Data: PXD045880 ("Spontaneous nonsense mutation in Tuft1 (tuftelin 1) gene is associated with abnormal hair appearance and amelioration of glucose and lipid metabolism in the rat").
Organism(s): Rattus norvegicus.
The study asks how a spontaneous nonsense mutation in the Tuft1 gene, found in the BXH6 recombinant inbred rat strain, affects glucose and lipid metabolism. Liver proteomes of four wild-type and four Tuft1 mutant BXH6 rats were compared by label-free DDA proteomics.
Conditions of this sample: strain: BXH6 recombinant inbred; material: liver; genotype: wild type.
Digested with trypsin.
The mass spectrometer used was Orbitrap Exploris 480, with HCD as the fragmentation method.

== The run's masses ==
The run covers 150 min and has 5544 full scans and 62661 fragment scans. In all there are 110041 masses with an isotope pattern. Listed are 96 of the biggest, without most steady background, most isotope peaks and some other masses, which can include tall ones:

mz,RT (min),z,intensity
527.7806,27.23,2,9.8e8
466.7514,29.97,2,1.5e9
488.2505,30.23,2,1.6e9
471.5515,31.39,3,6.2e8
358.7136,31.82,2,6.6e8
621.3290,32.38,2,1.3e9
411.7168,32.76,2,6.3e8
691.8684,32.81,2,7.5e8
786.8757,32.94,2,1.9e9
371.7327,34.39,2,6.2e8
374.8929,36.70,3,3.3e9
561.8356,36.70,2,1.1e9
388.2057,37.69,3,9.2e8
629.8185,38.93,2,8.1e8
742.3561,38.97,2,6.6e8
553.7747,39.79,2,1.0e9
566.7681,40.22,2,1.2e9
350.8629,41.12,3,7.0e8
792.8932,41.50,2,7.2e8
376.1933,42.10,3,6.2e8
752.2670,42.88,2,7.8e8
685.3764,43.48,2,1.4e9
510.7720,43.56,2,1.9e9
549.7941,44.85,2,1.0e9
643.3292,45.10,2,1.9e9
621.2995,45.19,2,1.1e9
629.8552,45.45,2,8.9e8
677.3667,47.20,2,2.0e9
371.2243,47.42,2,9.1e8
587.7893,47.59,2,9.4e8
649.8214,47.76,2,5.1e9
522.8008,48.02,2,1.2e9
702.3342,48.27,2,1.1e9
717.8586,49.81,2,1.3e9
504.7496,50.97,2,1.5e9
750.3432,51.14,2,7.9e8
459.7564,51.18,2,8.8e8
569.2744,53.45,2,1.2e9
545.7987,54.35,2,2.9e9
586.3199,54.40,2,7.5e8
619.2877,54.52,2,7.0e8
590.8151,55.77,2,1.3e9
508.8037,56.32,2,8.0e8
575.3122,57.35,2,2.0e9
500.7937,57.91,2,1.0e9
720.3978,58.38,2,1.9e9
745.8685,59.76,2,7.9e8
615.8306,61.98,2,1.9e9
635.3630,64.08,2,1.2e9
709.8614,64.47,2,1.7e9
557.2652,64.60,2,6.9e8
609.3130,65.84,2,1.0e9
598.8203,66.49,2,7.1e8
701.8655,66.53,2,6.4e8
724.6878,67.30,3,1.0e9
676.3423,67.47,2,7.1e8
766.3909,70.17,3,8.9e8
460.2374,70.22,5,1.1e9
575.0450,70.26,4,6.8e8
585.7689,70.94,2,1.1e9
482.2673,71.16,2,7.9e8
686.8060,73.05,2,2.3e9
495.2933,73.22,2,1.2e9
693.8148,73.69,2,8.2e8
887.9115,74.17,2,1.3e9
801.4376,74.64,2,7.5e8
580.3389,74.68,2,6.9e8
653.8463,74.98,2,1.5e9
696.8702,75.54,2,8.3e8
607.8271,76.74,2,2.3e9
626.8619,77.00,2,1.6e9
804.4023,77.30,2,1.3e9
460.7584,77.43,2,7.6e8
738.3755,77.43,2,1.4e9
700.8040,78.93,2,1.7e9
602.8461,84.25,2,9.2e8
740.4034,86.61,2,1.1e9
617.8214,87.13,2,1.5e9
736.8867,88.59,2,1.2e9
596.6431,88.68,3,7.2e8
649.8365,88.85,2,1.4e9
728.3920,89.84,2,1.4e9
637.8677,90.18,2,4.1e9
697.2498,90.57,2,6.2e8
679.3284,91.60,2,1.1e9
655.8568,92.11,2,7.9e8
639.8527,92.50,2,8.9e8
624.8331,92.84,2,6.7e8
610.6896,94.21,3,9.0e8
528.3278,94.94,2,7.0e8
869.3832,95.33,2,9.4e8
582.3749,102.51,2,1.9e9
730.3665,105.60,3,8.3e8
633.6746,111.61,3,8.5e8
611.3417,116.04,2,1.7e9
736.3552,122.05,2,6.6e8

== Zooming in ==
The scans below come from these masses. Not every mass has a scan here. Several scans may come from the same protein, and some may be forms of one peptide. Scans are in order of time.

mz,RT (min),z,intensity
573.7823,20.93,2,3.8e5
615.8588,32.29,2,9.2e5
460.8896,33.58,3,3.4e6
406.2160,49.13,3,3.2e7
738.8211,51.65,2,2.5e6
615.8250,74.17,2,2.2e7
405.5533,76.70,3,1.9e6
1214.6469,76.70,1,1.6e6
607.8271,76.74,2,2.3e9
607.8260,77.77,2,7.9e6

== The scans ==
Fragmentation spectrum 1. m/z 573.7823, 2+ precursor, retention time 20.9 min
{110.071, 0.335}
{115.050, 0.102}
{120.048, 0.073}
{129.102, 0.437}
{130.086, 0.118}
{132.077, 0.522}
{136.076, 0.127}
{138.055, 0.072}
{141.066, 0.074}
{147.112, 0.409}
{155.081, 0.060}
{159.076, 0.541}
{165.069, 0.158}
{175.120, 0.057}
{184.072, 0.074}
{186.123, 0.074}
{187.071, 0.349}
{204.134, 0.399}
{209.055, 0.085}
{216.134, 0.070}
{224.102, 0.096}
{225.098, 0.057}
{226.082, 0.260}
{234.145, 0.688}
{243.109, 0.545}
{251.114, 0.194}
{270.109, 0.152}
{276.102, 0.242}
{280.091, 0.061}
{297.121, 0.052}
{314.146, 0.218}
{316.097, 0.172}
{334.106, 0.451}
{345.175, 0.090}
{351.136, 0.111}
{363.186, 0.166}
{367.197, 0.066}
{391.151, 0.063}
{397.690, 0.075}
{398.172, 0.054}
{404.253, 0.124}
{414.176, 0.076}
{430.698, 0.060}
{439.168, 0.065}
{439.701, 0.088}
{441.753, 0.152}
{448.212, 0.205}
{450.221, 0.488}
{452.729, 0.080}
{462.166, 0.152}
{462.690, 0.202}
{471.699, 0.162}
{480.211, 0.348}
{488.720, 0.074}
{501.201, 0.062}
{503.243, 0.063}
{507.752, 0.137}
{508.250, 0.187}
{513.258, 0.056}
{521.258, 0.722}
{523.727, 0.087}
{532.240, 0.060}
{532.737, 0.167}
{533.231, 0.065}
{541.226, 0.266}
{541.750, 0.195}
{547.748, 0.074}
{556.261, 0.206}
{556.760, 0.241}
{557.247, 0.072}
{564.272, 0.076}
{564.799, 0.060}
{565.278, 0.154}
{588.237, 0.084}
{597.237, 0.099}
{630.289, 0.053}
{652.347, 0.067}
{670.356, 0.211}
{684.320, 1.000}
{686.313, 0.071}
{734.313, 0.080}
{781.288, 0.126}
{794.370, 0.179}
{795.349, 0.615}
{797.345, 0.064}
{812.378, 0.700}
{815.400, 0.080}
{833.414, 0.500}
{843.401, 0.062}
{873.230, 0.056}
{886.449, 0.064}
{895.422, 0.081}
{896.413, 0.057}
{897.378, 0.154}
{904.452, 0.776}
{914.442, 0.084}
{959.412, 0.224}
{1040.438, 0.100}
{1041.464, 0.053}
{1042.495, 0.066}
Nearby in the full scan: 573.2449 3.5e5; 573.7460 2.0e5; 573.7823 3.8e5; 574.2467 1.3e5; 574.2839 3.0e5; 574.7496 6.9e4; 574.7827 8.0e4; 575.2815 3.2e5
Proposed peptide: NQAYEHSLGK
Confidence: firm
Annotated peaks: y8 904.45 | b2 243.11 | y7 833.41 | y1-H2O 129.10 | y1 147.11 | y2 204.13 | Imm-H 110.07 | b2-NH3 226.08 | b3 314.15 | y6 670.36 | y9-NH3(2+) 508.25 | y9-H2O(2+) 507.75 | Imm-Y 136.08 | y4 404.25 | y1-NH3 130.09 | b5-H2O 588.24 | y7-H2O 815.40 | y8(2+) 452.73 | y2-H2O 186.12 | y6-H2O 652.35 | y8-H2O 886.45 | b2-H2O 225.10 | b3-NH3 297.12
Likely also present: DAM[Oxidation]QYASESK (2+), giving b2 187.07 | y2 234.15 | b3 334.11 | y3 363.19 | y4 450.22 | b4 462.17 | y5 521.26 | y6 684.32 | y7 812.38 | y8 959.41

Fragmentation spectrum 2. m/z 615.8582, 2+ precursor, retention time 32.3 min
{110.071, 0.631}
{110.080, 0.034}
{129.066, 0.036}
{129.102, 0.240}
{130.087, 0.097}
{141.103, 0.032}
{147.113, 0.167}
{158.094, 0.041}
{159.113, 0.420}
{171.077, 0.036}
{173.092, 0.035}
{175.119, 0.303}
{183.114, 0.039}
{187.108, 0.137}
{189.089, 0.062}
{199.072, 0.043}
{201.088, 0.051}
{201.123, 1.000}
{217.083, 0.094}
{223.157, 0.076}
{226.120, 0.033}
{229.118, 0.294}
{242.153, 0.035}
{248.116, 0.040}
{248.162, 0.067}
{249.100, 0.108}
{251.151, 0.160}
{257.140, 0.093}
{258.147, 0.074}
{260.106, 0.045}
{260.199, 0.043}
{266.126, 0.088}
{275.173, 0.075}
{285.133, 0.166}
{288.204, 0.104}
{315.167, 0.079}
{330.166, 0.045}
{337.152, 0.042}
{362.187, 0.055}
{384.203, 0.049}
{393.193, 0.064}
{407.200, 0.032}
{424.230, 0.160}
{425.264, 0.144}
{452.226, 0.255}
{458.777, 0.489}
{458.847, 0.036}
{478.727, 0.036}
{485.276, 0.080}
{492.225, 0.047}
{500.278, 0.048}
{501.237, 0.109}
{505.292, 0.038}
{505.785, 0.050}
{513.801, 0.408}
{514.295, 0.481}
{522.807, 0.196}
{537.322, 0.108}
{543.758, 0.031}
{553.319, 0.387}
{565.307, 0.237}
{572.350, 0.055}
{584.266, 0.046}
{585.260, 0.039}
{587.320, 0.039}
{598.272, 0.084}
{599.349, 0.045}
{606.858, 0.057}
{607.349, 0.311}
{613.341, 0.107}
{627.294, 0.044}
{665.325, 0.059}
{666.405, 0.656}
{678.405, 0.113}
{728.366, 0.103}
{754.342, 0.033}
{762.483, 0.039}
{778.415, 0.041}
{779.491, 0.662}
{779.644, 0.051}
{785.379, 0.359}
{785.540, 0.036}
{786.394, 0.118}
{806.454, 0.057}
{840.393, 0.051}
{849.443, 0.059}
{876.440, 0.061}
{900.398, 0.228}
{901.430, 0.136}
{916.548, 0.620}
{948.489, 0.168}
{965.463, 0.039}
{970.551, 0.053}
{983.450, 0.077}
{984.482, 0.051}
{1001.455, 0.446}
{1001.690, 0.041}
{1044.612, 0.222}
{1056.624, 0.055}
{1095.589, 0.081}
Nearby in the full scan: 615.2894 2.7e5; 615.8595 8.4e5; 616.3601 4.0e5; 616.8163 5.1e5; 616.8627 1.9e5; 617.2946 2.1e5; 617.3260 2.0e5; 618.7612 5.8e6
Proposed peptide: SVQHLIQHLR
Confidence: firm
Annotated peaks: y6 779.49 | y5 666.41 | Imm-H 110.07 | y7 916.55 | y7(2+) 458.78 | y8-NH3(2+) 514.30 | a2 159.11 | y4 553.32 | parent-NH3(2+) 607.35 | y1 175.12 | b4 452.23 | b5 565.31 | y8 1044.61 | y8(2+) 522.81 | a4 424.23 | HL internal 251.15 | y3 425.26 | b2 187.11 | y2 288.20 | QH internal 266.13 | b3 315.17 | HL-CO internal 223.16 | b7 806.45 | parent-H2O(2+) 606.86 | y9(2+) 572.35 | y1-NH3 158.09 | IQ internal 242.15

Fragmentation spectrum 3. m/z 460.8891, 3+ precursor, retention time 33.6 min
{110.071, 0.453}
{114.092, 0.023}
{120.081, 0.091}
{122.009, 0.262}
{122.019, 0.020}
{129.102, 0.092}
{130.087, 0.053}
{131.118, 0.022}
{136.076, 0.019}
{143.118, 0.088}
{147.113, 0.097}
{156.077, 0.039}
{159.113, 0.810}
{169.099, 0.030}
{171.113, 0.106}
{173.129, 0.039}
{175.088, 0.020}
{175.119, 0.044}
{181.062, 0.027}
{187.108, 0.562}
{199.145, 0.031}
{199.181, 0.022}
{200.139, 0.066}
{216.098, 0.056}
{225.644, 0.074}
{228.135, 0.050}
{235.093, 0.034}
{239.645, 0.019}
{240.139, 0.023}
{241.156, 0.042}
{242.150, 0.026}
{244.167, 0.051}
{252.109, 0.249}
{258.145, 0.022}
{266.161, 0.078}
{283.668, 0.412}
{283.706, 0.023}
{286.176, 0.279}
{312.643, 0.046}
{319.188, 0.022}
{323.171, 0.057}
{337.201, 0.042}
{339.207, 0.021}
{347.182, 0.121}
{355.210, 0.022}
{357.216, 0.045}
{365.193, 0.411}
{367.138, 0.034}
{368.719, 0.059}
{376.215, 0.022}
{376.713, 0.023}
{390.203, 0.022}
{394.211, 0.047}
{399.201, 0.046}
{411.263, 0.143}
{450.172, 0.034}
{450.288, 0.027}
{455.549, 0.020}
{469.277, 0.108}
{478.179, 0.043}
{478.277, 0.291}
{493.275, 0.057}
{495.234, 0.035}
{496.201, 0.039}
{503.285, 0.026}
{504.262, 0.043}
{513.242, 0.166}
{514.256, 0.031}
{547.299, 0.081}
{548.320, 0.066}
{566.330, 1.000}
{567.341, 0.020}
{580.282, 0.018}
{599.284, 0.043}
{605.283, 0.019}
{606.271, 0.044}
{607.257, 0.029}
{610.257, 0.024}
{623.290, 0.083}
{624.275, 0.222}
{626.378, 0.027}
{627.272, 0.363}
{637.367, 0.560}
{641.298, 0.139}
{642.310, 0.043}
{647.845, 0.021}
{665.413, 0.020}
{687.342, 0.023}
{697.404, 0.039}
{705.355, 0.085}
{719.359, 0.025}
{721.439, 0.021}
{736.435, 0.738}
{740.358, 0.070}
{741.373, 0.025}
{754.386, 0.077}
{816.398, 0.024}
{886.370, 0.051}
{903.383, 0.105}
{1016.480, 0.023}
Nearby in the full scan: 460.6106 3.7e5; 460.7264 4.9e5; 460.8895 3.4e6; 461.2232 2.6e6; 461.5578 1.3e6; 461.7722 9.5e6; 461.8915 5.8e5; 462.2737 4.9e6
Proposed peptide: HNIIC[Methylthio]LQNDHK
Confidence: firm
Annotated peaks: Imm-H 110.07 | b3 365.19 | b5 627.27 | b4 478.28 | b2 252.11 | y5-NH3 624.28 | y4 513.24 | y5 641.30 | b3-H2O 347.18 | y7 903.38 | y1 147.11 | y1-H2O 129.10 | y5-H2O 623.29 | y2-H2O 266.16 | y6 754.39 | b6 740.36 | y1-NH3 130.09 | y5-NH3(2+) 312.64 | y3 399.20 | a3 337.20 | y4-H2O 495.23 | NDH internal 367.14 | b5-NH3 610.26 | y8 1016.48 | b4(2+) 239.65

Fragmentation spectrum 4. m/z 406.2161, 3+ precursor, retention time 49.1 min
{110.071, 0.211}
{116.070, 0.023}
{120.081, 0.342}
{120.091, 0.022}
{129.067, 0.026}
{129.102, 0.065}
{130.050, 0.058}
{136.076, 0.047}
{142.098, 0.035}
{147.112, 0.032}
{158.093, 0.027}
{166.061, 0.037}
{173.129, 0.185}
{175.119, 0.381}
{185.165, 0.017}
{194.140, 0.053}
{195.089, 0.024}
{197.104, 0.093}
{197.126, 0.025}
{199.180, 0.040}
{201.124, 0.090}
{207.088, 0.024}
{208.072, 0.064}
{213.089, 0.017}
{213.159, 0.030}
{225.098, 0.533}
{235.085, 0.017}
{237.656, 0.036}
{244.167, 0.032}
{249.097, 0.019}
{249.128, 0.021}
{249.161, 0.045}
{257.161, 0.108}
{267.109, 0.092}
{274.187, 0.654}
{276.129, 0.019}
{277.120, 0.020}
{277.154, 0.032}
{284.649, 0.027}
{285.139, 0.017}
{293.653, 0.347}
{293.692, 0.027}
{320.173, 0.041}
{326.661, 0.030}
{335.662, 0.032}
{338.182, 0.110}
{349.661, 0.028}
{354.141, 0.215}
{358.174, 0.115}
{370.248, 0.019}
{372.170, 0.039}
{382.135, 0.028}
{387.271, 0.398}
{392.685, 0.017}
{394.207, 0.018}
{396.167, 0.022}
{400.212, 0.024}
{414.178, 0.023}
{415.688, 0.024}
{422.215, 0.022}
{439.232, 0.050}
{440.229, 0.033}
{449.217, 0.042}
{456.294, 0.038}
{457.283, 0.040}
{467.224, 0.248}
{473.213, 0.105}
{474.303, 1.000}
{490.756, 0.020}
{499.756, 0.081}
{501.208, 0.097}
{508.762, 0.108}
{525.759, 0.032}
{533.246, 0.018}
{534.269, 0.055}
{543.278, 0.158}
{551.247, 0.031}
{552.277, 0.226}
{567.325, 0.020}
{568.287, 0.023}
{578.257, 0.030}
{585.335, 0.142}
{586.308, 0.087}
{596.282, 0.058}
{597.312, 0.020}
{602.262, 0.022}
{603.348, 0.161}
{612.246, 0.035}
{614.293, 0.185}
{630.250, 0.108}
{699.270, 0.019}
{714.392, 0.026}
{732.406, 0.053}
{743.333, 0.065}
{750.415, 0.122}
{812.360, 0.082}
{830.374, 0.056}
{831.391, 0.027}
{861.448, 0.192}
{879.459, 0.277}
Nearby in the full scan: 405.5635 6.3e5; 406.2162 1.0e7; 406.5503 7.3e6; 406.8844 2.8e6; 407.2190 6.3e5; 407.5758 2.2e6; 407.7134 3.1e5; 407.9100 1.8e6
Proposed peptide: LSHEFESLVR
Confidence: firm
Annotated peaks: y4 474.30 | y2 274.19 | SH internal 225.10 | y3 387.27 | y1 175.12 | Imm-F 120.08 | y7 879.46 | b4 467.22 | y9(2+) 552.28 | SHE internal 354.14 | Imm-H 110.07 | y7-H2O 861.45 | a2 173.13 | b5 614.29 | y5 603.35 | y9-H2O(2+) 543.28 | y5-H2O 585.34 | y6 750.42 | b3 338.18 | y8(2+) 508.76 | y2-NH3 257.16 | SHEF internal 501.21 | SH-CO internal 197.10 | HE internal 267.11 | b2 201.12 | b7-H2O 812.36 | y8-H2O(2+) 499.76 | b6 743.33 | b5-H2O 596.28 | b7 830.37 | y6-H2O 732.41 | y3(2+) 194.14 | a4 439.23 | b4-H2O 449.22 | b3-H2O 320.17 | b6(2+) 372.17 | y4-H2O 456.29 | y4(2+) 237.66 | y7(2+) 440.23 | LV internal 213.16 | y1-NH3 158.09 | b7(2+) 415.69 | SH-H2O internal 207.09 | parent-H2O(3+) 400.21 | HEF internal 414.18 | HEF-H2O internal 396.17 | EF internal 277.12 | y3-NH3 370.25 | HE-H2O internal 249.10 | LV-CO internal 185.17

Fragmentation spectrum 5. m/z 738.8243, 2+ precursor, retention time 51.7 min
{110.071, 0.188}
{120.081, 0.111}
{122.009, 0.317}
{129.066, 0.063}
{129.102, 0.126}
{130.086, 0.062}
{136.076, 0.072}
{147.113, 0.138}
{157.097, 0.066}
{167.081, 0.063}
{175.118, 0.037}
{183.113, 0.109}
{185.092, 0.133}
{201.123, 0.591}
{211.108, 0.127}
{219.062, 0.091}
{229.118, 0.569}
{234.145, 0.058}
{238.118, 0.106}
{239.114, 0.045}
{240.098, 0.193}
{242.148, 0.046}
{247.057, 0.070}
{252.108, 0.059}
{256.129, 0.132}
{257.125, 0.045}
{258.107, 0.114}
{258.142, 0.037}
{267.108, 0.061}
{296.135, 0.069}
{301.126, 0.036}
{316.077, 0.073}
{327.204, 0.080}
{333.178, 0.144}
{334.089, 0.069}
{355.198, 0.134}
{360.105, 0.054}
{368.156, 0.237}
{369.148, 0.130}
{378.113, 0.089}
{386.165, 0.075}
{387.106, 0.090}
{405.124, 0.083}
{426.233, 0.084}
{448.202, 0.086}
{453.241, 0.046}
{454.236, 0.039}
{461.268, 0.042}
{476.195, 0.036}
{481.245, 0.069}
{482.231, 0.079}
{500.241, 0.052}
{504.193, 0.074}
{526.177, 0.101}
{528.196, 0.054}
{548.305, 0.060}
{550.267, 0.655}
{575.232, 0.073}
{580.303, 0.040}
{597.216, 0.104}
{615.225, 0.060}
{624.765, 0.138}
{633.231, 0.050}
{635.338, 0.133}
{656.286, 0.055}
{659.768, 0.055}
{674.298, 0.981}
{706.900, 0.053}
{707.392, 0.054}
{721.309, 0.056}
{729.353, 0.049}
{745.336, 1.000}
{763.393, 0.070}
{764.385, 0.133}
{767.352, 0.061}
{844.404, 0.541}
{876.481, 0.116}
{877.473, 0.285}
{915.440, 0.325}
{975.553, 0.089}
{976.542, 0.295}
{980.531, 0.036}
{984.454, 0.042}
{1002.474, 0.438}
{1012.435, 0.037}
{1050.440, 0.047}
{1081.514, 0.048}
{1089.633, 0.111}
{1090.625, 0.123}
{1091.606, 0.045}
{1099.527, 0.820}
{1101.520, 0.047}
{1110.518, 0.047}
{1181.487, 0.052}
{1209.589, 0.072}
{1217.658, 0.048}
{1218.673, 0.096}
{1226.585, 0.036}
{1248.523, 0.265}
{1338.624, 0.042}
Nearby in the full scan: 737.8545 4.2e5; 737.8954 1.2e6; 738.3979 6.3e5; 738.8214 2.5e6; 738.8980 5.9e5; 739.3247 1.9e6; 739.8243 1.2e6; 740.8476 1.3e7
Proposed peptide: EVC[Methylthio]PSAVAPEDGEK
Confidence: firm
Annotated peaks: y7 745.34 | y6 674.30 | y11 1099.53 | y11(2+) 550.27 | a2 201.12 | b2 229.12 | y8 844.40 | y10 1002.47 | y9 915.44 | y12 1248.52 | y3 333.18 | y1 147.11 | y12(2+) 624.77 | PSAV internal 355.20 | PS internal 185.09 | PSA internal 256.13 | b2-H2O 211.11 | y1-H2O 129.10 | PSA-H2O internal 238.12 | C[Methylthio]P-CO internal 219.06 | b3 378.11 | y4 448.20 | PSAVA internal 426.23 | C[Methylthio]PSA internal 405.12 | C[Methylthio]PS-H2O internal 316.08 | C[Methylthio]P internal 247.06 | C[Methylthio]PS internal 334.09 | PS-CO internal 157.10 | PS-H2O internal 167.08 | y1-NH3 130.09 | b6-H2O 615.23 | y6-H2O 656.29 | b3-H2O 360.11 | PEDGE internal 528.20 | b6 633.23 | y11-H2O 1081.51 | AVA internal 242.15 | y10-H2O 984.45 | y2-H2O 258.14

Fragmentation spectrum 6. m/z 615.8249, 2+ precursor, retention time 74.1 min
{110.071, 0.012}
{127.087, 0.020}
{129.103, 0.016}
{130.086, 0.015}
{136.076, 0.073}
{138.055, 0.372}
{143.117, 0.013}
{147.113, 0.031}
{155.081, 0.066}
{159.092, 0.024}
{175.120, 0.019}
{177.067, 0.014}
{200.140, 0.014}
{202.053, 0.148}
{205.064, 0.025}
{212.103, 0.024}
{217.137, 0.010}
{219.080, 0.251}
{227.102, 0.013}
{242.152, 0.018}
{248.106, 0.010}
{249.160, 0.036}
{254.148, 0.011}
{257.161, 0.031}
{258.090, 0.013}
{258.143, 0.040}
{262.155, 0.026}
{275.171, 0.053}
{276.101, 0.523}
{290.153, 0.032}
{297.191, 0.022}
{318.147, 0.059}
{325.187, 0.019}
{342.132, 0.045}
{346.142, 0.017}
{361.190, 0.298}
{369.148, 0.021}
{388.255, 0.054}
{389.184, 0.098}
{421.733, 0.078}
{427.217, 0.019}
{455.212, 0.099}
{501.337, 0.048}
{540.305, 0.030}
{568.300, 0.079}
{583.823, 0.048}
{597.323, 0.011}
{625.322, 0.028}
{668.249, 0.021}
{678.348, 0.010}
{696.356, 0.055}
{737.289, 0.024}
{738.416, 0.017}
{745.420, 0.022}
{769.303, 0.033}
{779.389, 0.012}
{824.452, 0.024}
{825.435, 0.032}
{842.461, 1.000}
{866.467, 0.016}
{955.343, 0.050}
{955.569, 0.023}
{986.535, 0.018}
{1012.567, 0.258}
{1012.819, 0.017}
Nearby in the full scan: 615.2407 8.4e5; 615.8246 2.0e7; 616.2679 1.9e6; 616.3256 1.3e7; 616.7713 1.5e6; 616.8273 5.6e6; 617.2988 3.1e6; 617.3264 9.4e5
Proposed peptide: AM[Oxidation]GLPEDLIQK
Confidence: firm
Annotated peaks: y7 842.46 | b3 276.10 | a4 361.19 | y9 1012.57 | b2 219.08 | LPED internal 455.21 | b4 389.18 | PEDLI internal 568.30 | y7(2+) 421.73 | b2-CH4SO 155.08 | M[Oxidation]GL internal 318.15 | PEDLIQ internal 696.36 | y3 388.26 | y2 275.17 | parent-CH4SO(2+) 583.82 | y4 501.34 | PED internal 342.13 | y2-NH3 258.14 | y7-NH3 825.44 | y2-H2O 257.16 | y1 147.11 | M[Oxidation]G internal 205.06 | b3-CH4SO 212.10 | y7-H2O 824.45 | b4-CH4SO 325.19 | IQ internal 242.15 | y1-H2O 129.10 | y1-NH3 130.09 | PE internal 227.10 | b3-H2O 258.09 | b8-CH4SO 779.39 | a3 248.11

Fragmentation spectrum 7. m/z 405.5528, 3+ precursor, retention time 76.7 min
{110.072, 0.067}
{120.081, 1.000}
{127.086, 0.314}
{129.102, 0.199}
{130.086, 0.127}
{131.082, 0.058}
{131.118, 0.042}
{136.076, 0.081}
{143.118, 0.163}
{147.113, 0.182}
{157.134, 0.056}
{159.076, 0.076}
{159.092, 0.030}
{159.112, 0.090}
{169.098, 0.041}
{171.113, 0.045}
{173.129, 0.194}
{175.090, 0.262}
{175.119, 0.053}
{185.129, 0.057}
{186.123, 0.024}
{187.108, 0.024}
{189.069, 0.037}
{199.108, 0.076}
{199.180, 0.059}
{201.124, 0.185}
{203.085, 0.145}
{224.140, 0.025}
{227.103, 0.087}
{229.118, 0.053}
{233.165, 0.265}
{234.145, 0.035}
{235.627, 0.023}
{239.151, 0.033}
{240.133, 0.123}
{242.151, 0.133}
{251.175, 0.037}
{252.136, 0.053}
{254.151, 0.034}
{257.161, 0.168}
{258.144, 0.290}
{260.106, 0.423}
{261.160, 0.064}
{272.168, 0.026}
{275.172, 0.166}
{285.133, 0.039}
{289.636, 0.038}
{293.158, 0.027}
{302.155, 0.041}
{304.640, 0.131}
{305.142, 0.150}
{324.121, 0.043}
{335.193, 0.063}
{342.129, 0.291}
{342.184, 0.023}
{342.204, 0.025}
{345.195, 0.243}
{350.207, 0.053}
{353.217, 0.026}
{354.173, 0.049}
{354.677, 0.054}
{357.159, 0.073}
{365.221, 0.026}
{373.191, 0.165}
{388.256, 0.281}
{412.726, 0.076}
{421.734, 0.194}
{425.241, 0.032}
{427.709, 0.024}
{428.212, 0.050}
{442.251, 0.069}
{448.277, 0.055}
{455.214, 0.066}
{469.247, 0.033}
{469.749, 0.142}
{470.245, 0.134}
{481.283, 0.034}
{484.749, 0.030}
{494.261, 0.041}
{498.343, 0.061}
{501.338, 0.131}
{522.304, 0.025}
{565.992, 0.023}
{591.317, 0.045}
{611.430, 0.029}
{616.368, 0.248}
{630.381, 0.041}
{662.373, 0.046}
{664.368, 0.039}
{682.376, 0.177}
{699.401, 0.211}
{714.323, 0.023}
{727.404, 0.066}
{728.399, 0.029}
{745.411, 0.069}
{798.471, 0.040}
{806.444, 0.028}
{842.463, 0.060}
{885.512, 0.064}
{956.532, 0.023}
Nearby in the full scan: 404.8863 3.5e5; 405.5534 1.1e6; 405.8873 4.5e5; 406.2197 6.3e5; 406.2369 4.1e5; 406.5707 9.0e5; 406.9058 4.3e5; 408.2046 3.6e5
Compared with scan 6, the neutral mass is about 16.00 Da lighter. Shared peaks include scan 6's y1, y2, y3, y4, y7 and y7(2+). Moved by the same mass: that scan's b2 to 203.09, b3 to 260.11, b4 to 373.19.
Proposed peptide: AMGLPEDLIQK
Confidence: firm
Annotated peaks: b3 260.11 | PED internal 342.13 | y2-NH3 258.14 | y3 388.26 | a2 175.09 | y5 616.37 | a4 345.20 | y1-H2O 129.10 | y7(2+) 421.73 | y1 147.11 | y2-H2O 257.16 | y2 275.17 | b4 373.19 | b2 203.09 | b5 470.25 | y4 501.34 | y1-NH3 130.09 | y7-H2O(2+) 412.73 | a5 442.25 | y6 745.41 | y6-H2O 727.40 | LPED internal 455.21 | y7 842.46 | PED-H2O internal 324.12 | MGL internal 302.16 | y4(2+) 251.18 | DLI internal 342.20

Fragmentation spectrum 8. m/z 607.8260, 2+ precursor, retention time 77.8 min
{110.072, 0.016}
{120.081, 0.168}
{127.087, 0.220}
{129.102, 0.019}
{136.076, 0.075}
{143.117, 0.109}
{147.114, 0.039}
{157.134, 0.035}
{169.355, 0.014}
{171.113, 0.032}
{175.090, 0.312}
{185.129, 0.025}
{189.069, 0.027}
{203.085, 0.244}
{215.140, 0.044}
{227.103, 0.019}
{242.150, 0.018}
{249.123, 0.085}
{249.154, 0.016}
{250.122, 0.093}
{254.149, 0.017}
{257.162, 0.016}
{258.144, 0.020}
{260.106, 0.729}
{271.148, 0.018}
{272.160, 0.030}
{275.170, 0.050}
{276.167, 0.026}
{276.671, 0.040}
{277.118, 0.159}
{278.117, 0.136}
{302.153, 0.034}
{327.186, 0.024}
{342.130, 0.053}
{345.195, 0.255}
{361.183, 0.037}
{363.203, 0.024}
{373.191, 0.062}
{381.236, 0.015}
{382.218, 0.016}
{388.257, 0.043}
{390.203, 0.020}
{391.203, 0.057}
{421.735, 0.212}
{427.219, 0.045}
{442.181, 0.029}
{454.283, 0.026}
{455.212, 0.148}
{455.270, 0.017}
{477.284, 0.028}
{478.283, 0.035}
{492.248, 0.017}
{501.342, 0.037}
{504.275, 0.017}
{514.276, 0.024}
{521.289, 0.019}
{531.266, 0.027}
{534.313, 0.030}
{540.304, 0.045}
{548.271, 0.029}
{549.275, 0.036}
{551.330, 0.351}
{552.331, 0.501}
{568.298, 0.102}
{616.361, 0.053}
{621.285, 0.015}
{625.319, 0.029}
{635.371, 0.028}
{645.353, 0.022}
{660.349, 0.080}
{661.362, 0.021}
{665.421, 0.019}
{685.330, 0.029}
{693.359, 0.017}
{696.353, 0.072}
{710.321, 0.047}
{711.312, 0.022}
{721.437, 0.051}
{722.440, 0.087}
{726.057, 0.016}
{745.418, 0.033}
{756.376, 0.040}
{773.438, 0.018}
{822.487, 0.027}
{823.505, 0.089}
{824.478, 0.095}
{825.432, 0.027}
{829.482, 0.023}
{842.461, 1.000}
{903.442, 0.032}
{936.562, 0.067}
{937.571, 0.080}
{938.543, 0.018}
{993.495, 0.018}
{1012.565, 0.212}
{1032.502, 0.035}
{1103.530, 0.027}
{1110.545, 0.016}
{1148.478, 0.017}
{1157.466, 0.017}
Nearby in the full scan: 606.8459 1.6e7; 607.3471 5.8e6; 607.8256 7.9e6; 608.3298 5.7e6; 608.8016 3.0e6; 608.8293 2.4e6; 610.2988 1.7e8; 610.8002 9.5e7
The same neutral mass as scan 7, at another charge. The peaks in common include that scan's y1, y2, y3, y4, y5, y6, y7 and y7(2+).
Proposed peptide: AMGLPEDLIQK
Confidence: firm
Annotated peaks: y7 842.46 | b3 260.11 | a2 175.09 | a4 345.20 | b2 203.09 | y7(2+) 421.74 | y9 1012.57 | LPED internal 455.21 | GL-CO internal 143.12 | PEDLI internal 568.30 | PEDLIQ internal 696.35 | b4 373.19 | y5 616.36 | PED internal 342.13 | y2 275.17 | y3 388.26 | y1 147.11 | y4 501.34 | y8(2+) 478.28 | MGL internal 302.15 | y6 745.42 | GL internal 171.11 | MG internal 189.07 | y7-NH3 825.43 | y2-NH3 258.14 | y1-H2O 129.10 | PE internal 227.10 | IQ internal 242.15 | y2-H2O 257.16

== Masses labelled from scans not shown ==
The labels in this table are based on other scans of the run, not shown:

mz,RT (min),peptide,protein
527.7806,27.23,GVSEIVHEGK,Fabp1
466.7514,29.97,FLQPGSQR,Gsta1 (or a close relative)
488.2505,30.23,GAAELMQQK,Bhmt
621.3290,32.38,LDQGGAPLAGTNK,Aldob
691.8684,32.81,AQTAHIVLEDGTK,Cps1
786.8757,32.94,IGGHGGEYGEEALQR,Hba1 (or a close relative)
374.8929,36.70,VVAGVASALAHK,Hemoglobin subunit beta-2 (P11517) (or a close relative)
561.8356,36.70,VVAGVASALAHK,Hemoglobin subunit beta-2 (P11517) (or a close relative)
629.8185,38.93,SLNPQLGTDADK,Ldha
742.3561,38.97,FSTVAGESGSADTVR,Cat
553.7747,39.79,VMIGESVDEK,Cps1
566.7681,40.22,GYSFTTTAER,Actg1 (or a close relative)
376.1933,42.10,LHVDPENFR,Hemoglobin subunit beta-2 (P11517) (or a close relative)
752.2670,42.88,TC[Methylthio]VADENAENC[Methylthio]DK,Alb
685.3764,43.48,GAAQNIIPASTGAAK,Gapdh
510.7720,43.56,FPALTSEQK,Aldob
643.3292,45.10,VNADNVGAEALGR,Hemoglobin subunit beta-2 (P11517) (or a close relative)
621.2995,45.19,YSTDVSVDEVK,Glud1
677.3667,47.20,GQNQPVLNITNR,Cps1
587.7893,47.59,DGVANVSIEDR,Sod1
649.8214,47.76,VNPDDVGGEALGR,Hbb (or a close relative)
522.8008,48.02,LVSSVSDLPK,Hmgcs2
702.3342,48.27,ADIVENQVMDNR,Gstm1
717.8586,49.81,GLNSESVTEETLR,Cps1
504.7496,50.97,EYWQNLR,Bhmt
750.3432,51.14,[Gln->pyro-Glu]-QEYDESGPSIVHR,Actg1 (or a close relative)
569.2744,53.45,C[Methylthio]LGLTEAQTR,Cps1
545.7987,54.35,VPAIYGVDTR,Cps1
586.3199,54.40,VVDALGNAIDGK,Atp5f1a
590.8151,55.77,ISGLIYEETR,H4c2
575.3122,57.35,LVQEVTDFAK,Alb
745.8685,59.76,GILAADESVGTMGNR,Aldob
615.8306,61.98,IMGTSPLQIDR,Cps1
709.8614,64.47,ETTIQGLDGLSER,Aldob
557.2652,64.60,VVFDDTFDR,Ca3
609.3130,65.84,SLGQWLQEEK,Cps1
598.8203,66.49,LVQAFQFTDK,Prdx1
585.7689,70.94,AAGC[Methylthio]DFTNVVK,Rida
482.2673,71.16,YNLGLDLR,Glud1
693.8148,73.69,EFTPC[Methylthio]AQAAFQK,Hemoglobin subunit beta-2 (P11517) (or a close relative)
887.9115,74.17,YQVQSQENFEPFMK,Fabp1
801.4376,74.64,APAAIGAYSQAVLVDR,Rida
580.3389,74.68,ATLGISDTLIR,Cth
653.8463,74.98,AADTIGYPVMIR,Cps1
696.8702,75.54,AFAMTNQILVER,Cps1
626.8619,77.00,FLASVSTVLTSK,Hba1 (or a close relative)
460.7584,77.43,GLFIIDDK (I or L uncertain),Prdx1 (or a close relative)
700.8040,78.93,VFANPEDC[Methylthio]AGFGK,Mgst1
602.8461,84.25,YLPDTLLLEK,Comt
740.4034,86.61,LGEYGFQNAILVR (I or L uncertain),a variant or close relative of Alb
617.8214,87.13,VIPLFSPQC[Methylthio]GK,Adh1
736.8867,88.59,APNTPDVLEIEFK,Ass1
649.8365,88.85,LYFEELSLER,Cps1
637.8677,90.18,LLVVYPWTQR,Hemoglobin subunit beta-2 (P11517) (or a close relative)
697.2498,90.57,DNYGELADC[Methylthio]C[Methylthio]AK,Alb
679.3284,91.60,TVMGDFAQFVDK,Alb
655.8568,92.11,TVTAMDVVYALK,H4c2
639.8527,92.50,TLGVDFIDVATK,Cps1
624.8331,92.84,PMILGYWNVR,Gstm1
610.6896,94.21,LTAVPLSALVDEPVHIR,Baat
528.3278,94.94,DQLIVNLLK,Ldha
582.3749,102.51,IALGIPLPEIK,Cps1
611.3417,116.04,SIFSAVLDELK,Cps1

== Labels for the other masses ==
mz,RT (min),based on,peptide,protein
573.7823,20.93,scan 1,NQAYEHSLGK,Plin3
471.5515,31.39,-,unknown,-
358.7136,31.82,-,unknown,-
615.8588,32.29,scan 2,SVQHLIQHLR,Xpnpep3
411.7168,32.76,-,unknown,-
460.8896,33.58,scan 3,HNIIC[Methylthio]LQNDHK,Psmd9
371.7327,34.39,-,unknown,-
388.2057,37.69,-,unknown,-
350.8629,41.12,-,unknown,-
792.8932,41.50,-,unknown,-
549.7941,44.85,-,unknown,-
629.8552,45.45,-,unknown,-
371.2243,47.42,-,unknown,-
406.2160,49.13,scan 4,LSHEFESLVR,Ddc
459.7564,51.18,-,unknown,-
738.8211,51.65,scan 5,EVC[Methylthio]PSAVAPEDGEK,Atg5
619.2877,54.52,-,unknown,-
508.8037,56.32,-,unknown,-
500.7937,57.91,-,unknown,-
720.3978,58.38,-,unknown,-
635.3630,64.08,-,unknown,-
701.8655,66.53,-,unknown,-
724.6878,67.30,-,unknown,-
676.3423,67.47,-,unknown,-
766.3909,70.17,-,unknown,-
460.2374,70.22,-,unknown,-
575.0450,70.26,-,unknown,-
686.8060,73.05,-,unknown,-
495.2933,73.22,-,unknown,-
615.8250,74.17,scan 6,AM[Oxidation]GLPEDLIQK,Fabp1
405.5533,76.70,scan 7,AMGLPEDLIQK,Fabp1
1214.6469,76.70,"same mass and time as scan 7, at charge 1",AMGLPEDLIQK,Fabp1
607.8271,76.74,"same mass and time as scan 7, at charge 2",AMGLPEDLIQK,Fabp1
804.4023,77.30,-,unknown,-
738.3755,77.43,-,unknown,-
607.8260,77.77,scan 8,AMGLPEDLIQK,Fabp1
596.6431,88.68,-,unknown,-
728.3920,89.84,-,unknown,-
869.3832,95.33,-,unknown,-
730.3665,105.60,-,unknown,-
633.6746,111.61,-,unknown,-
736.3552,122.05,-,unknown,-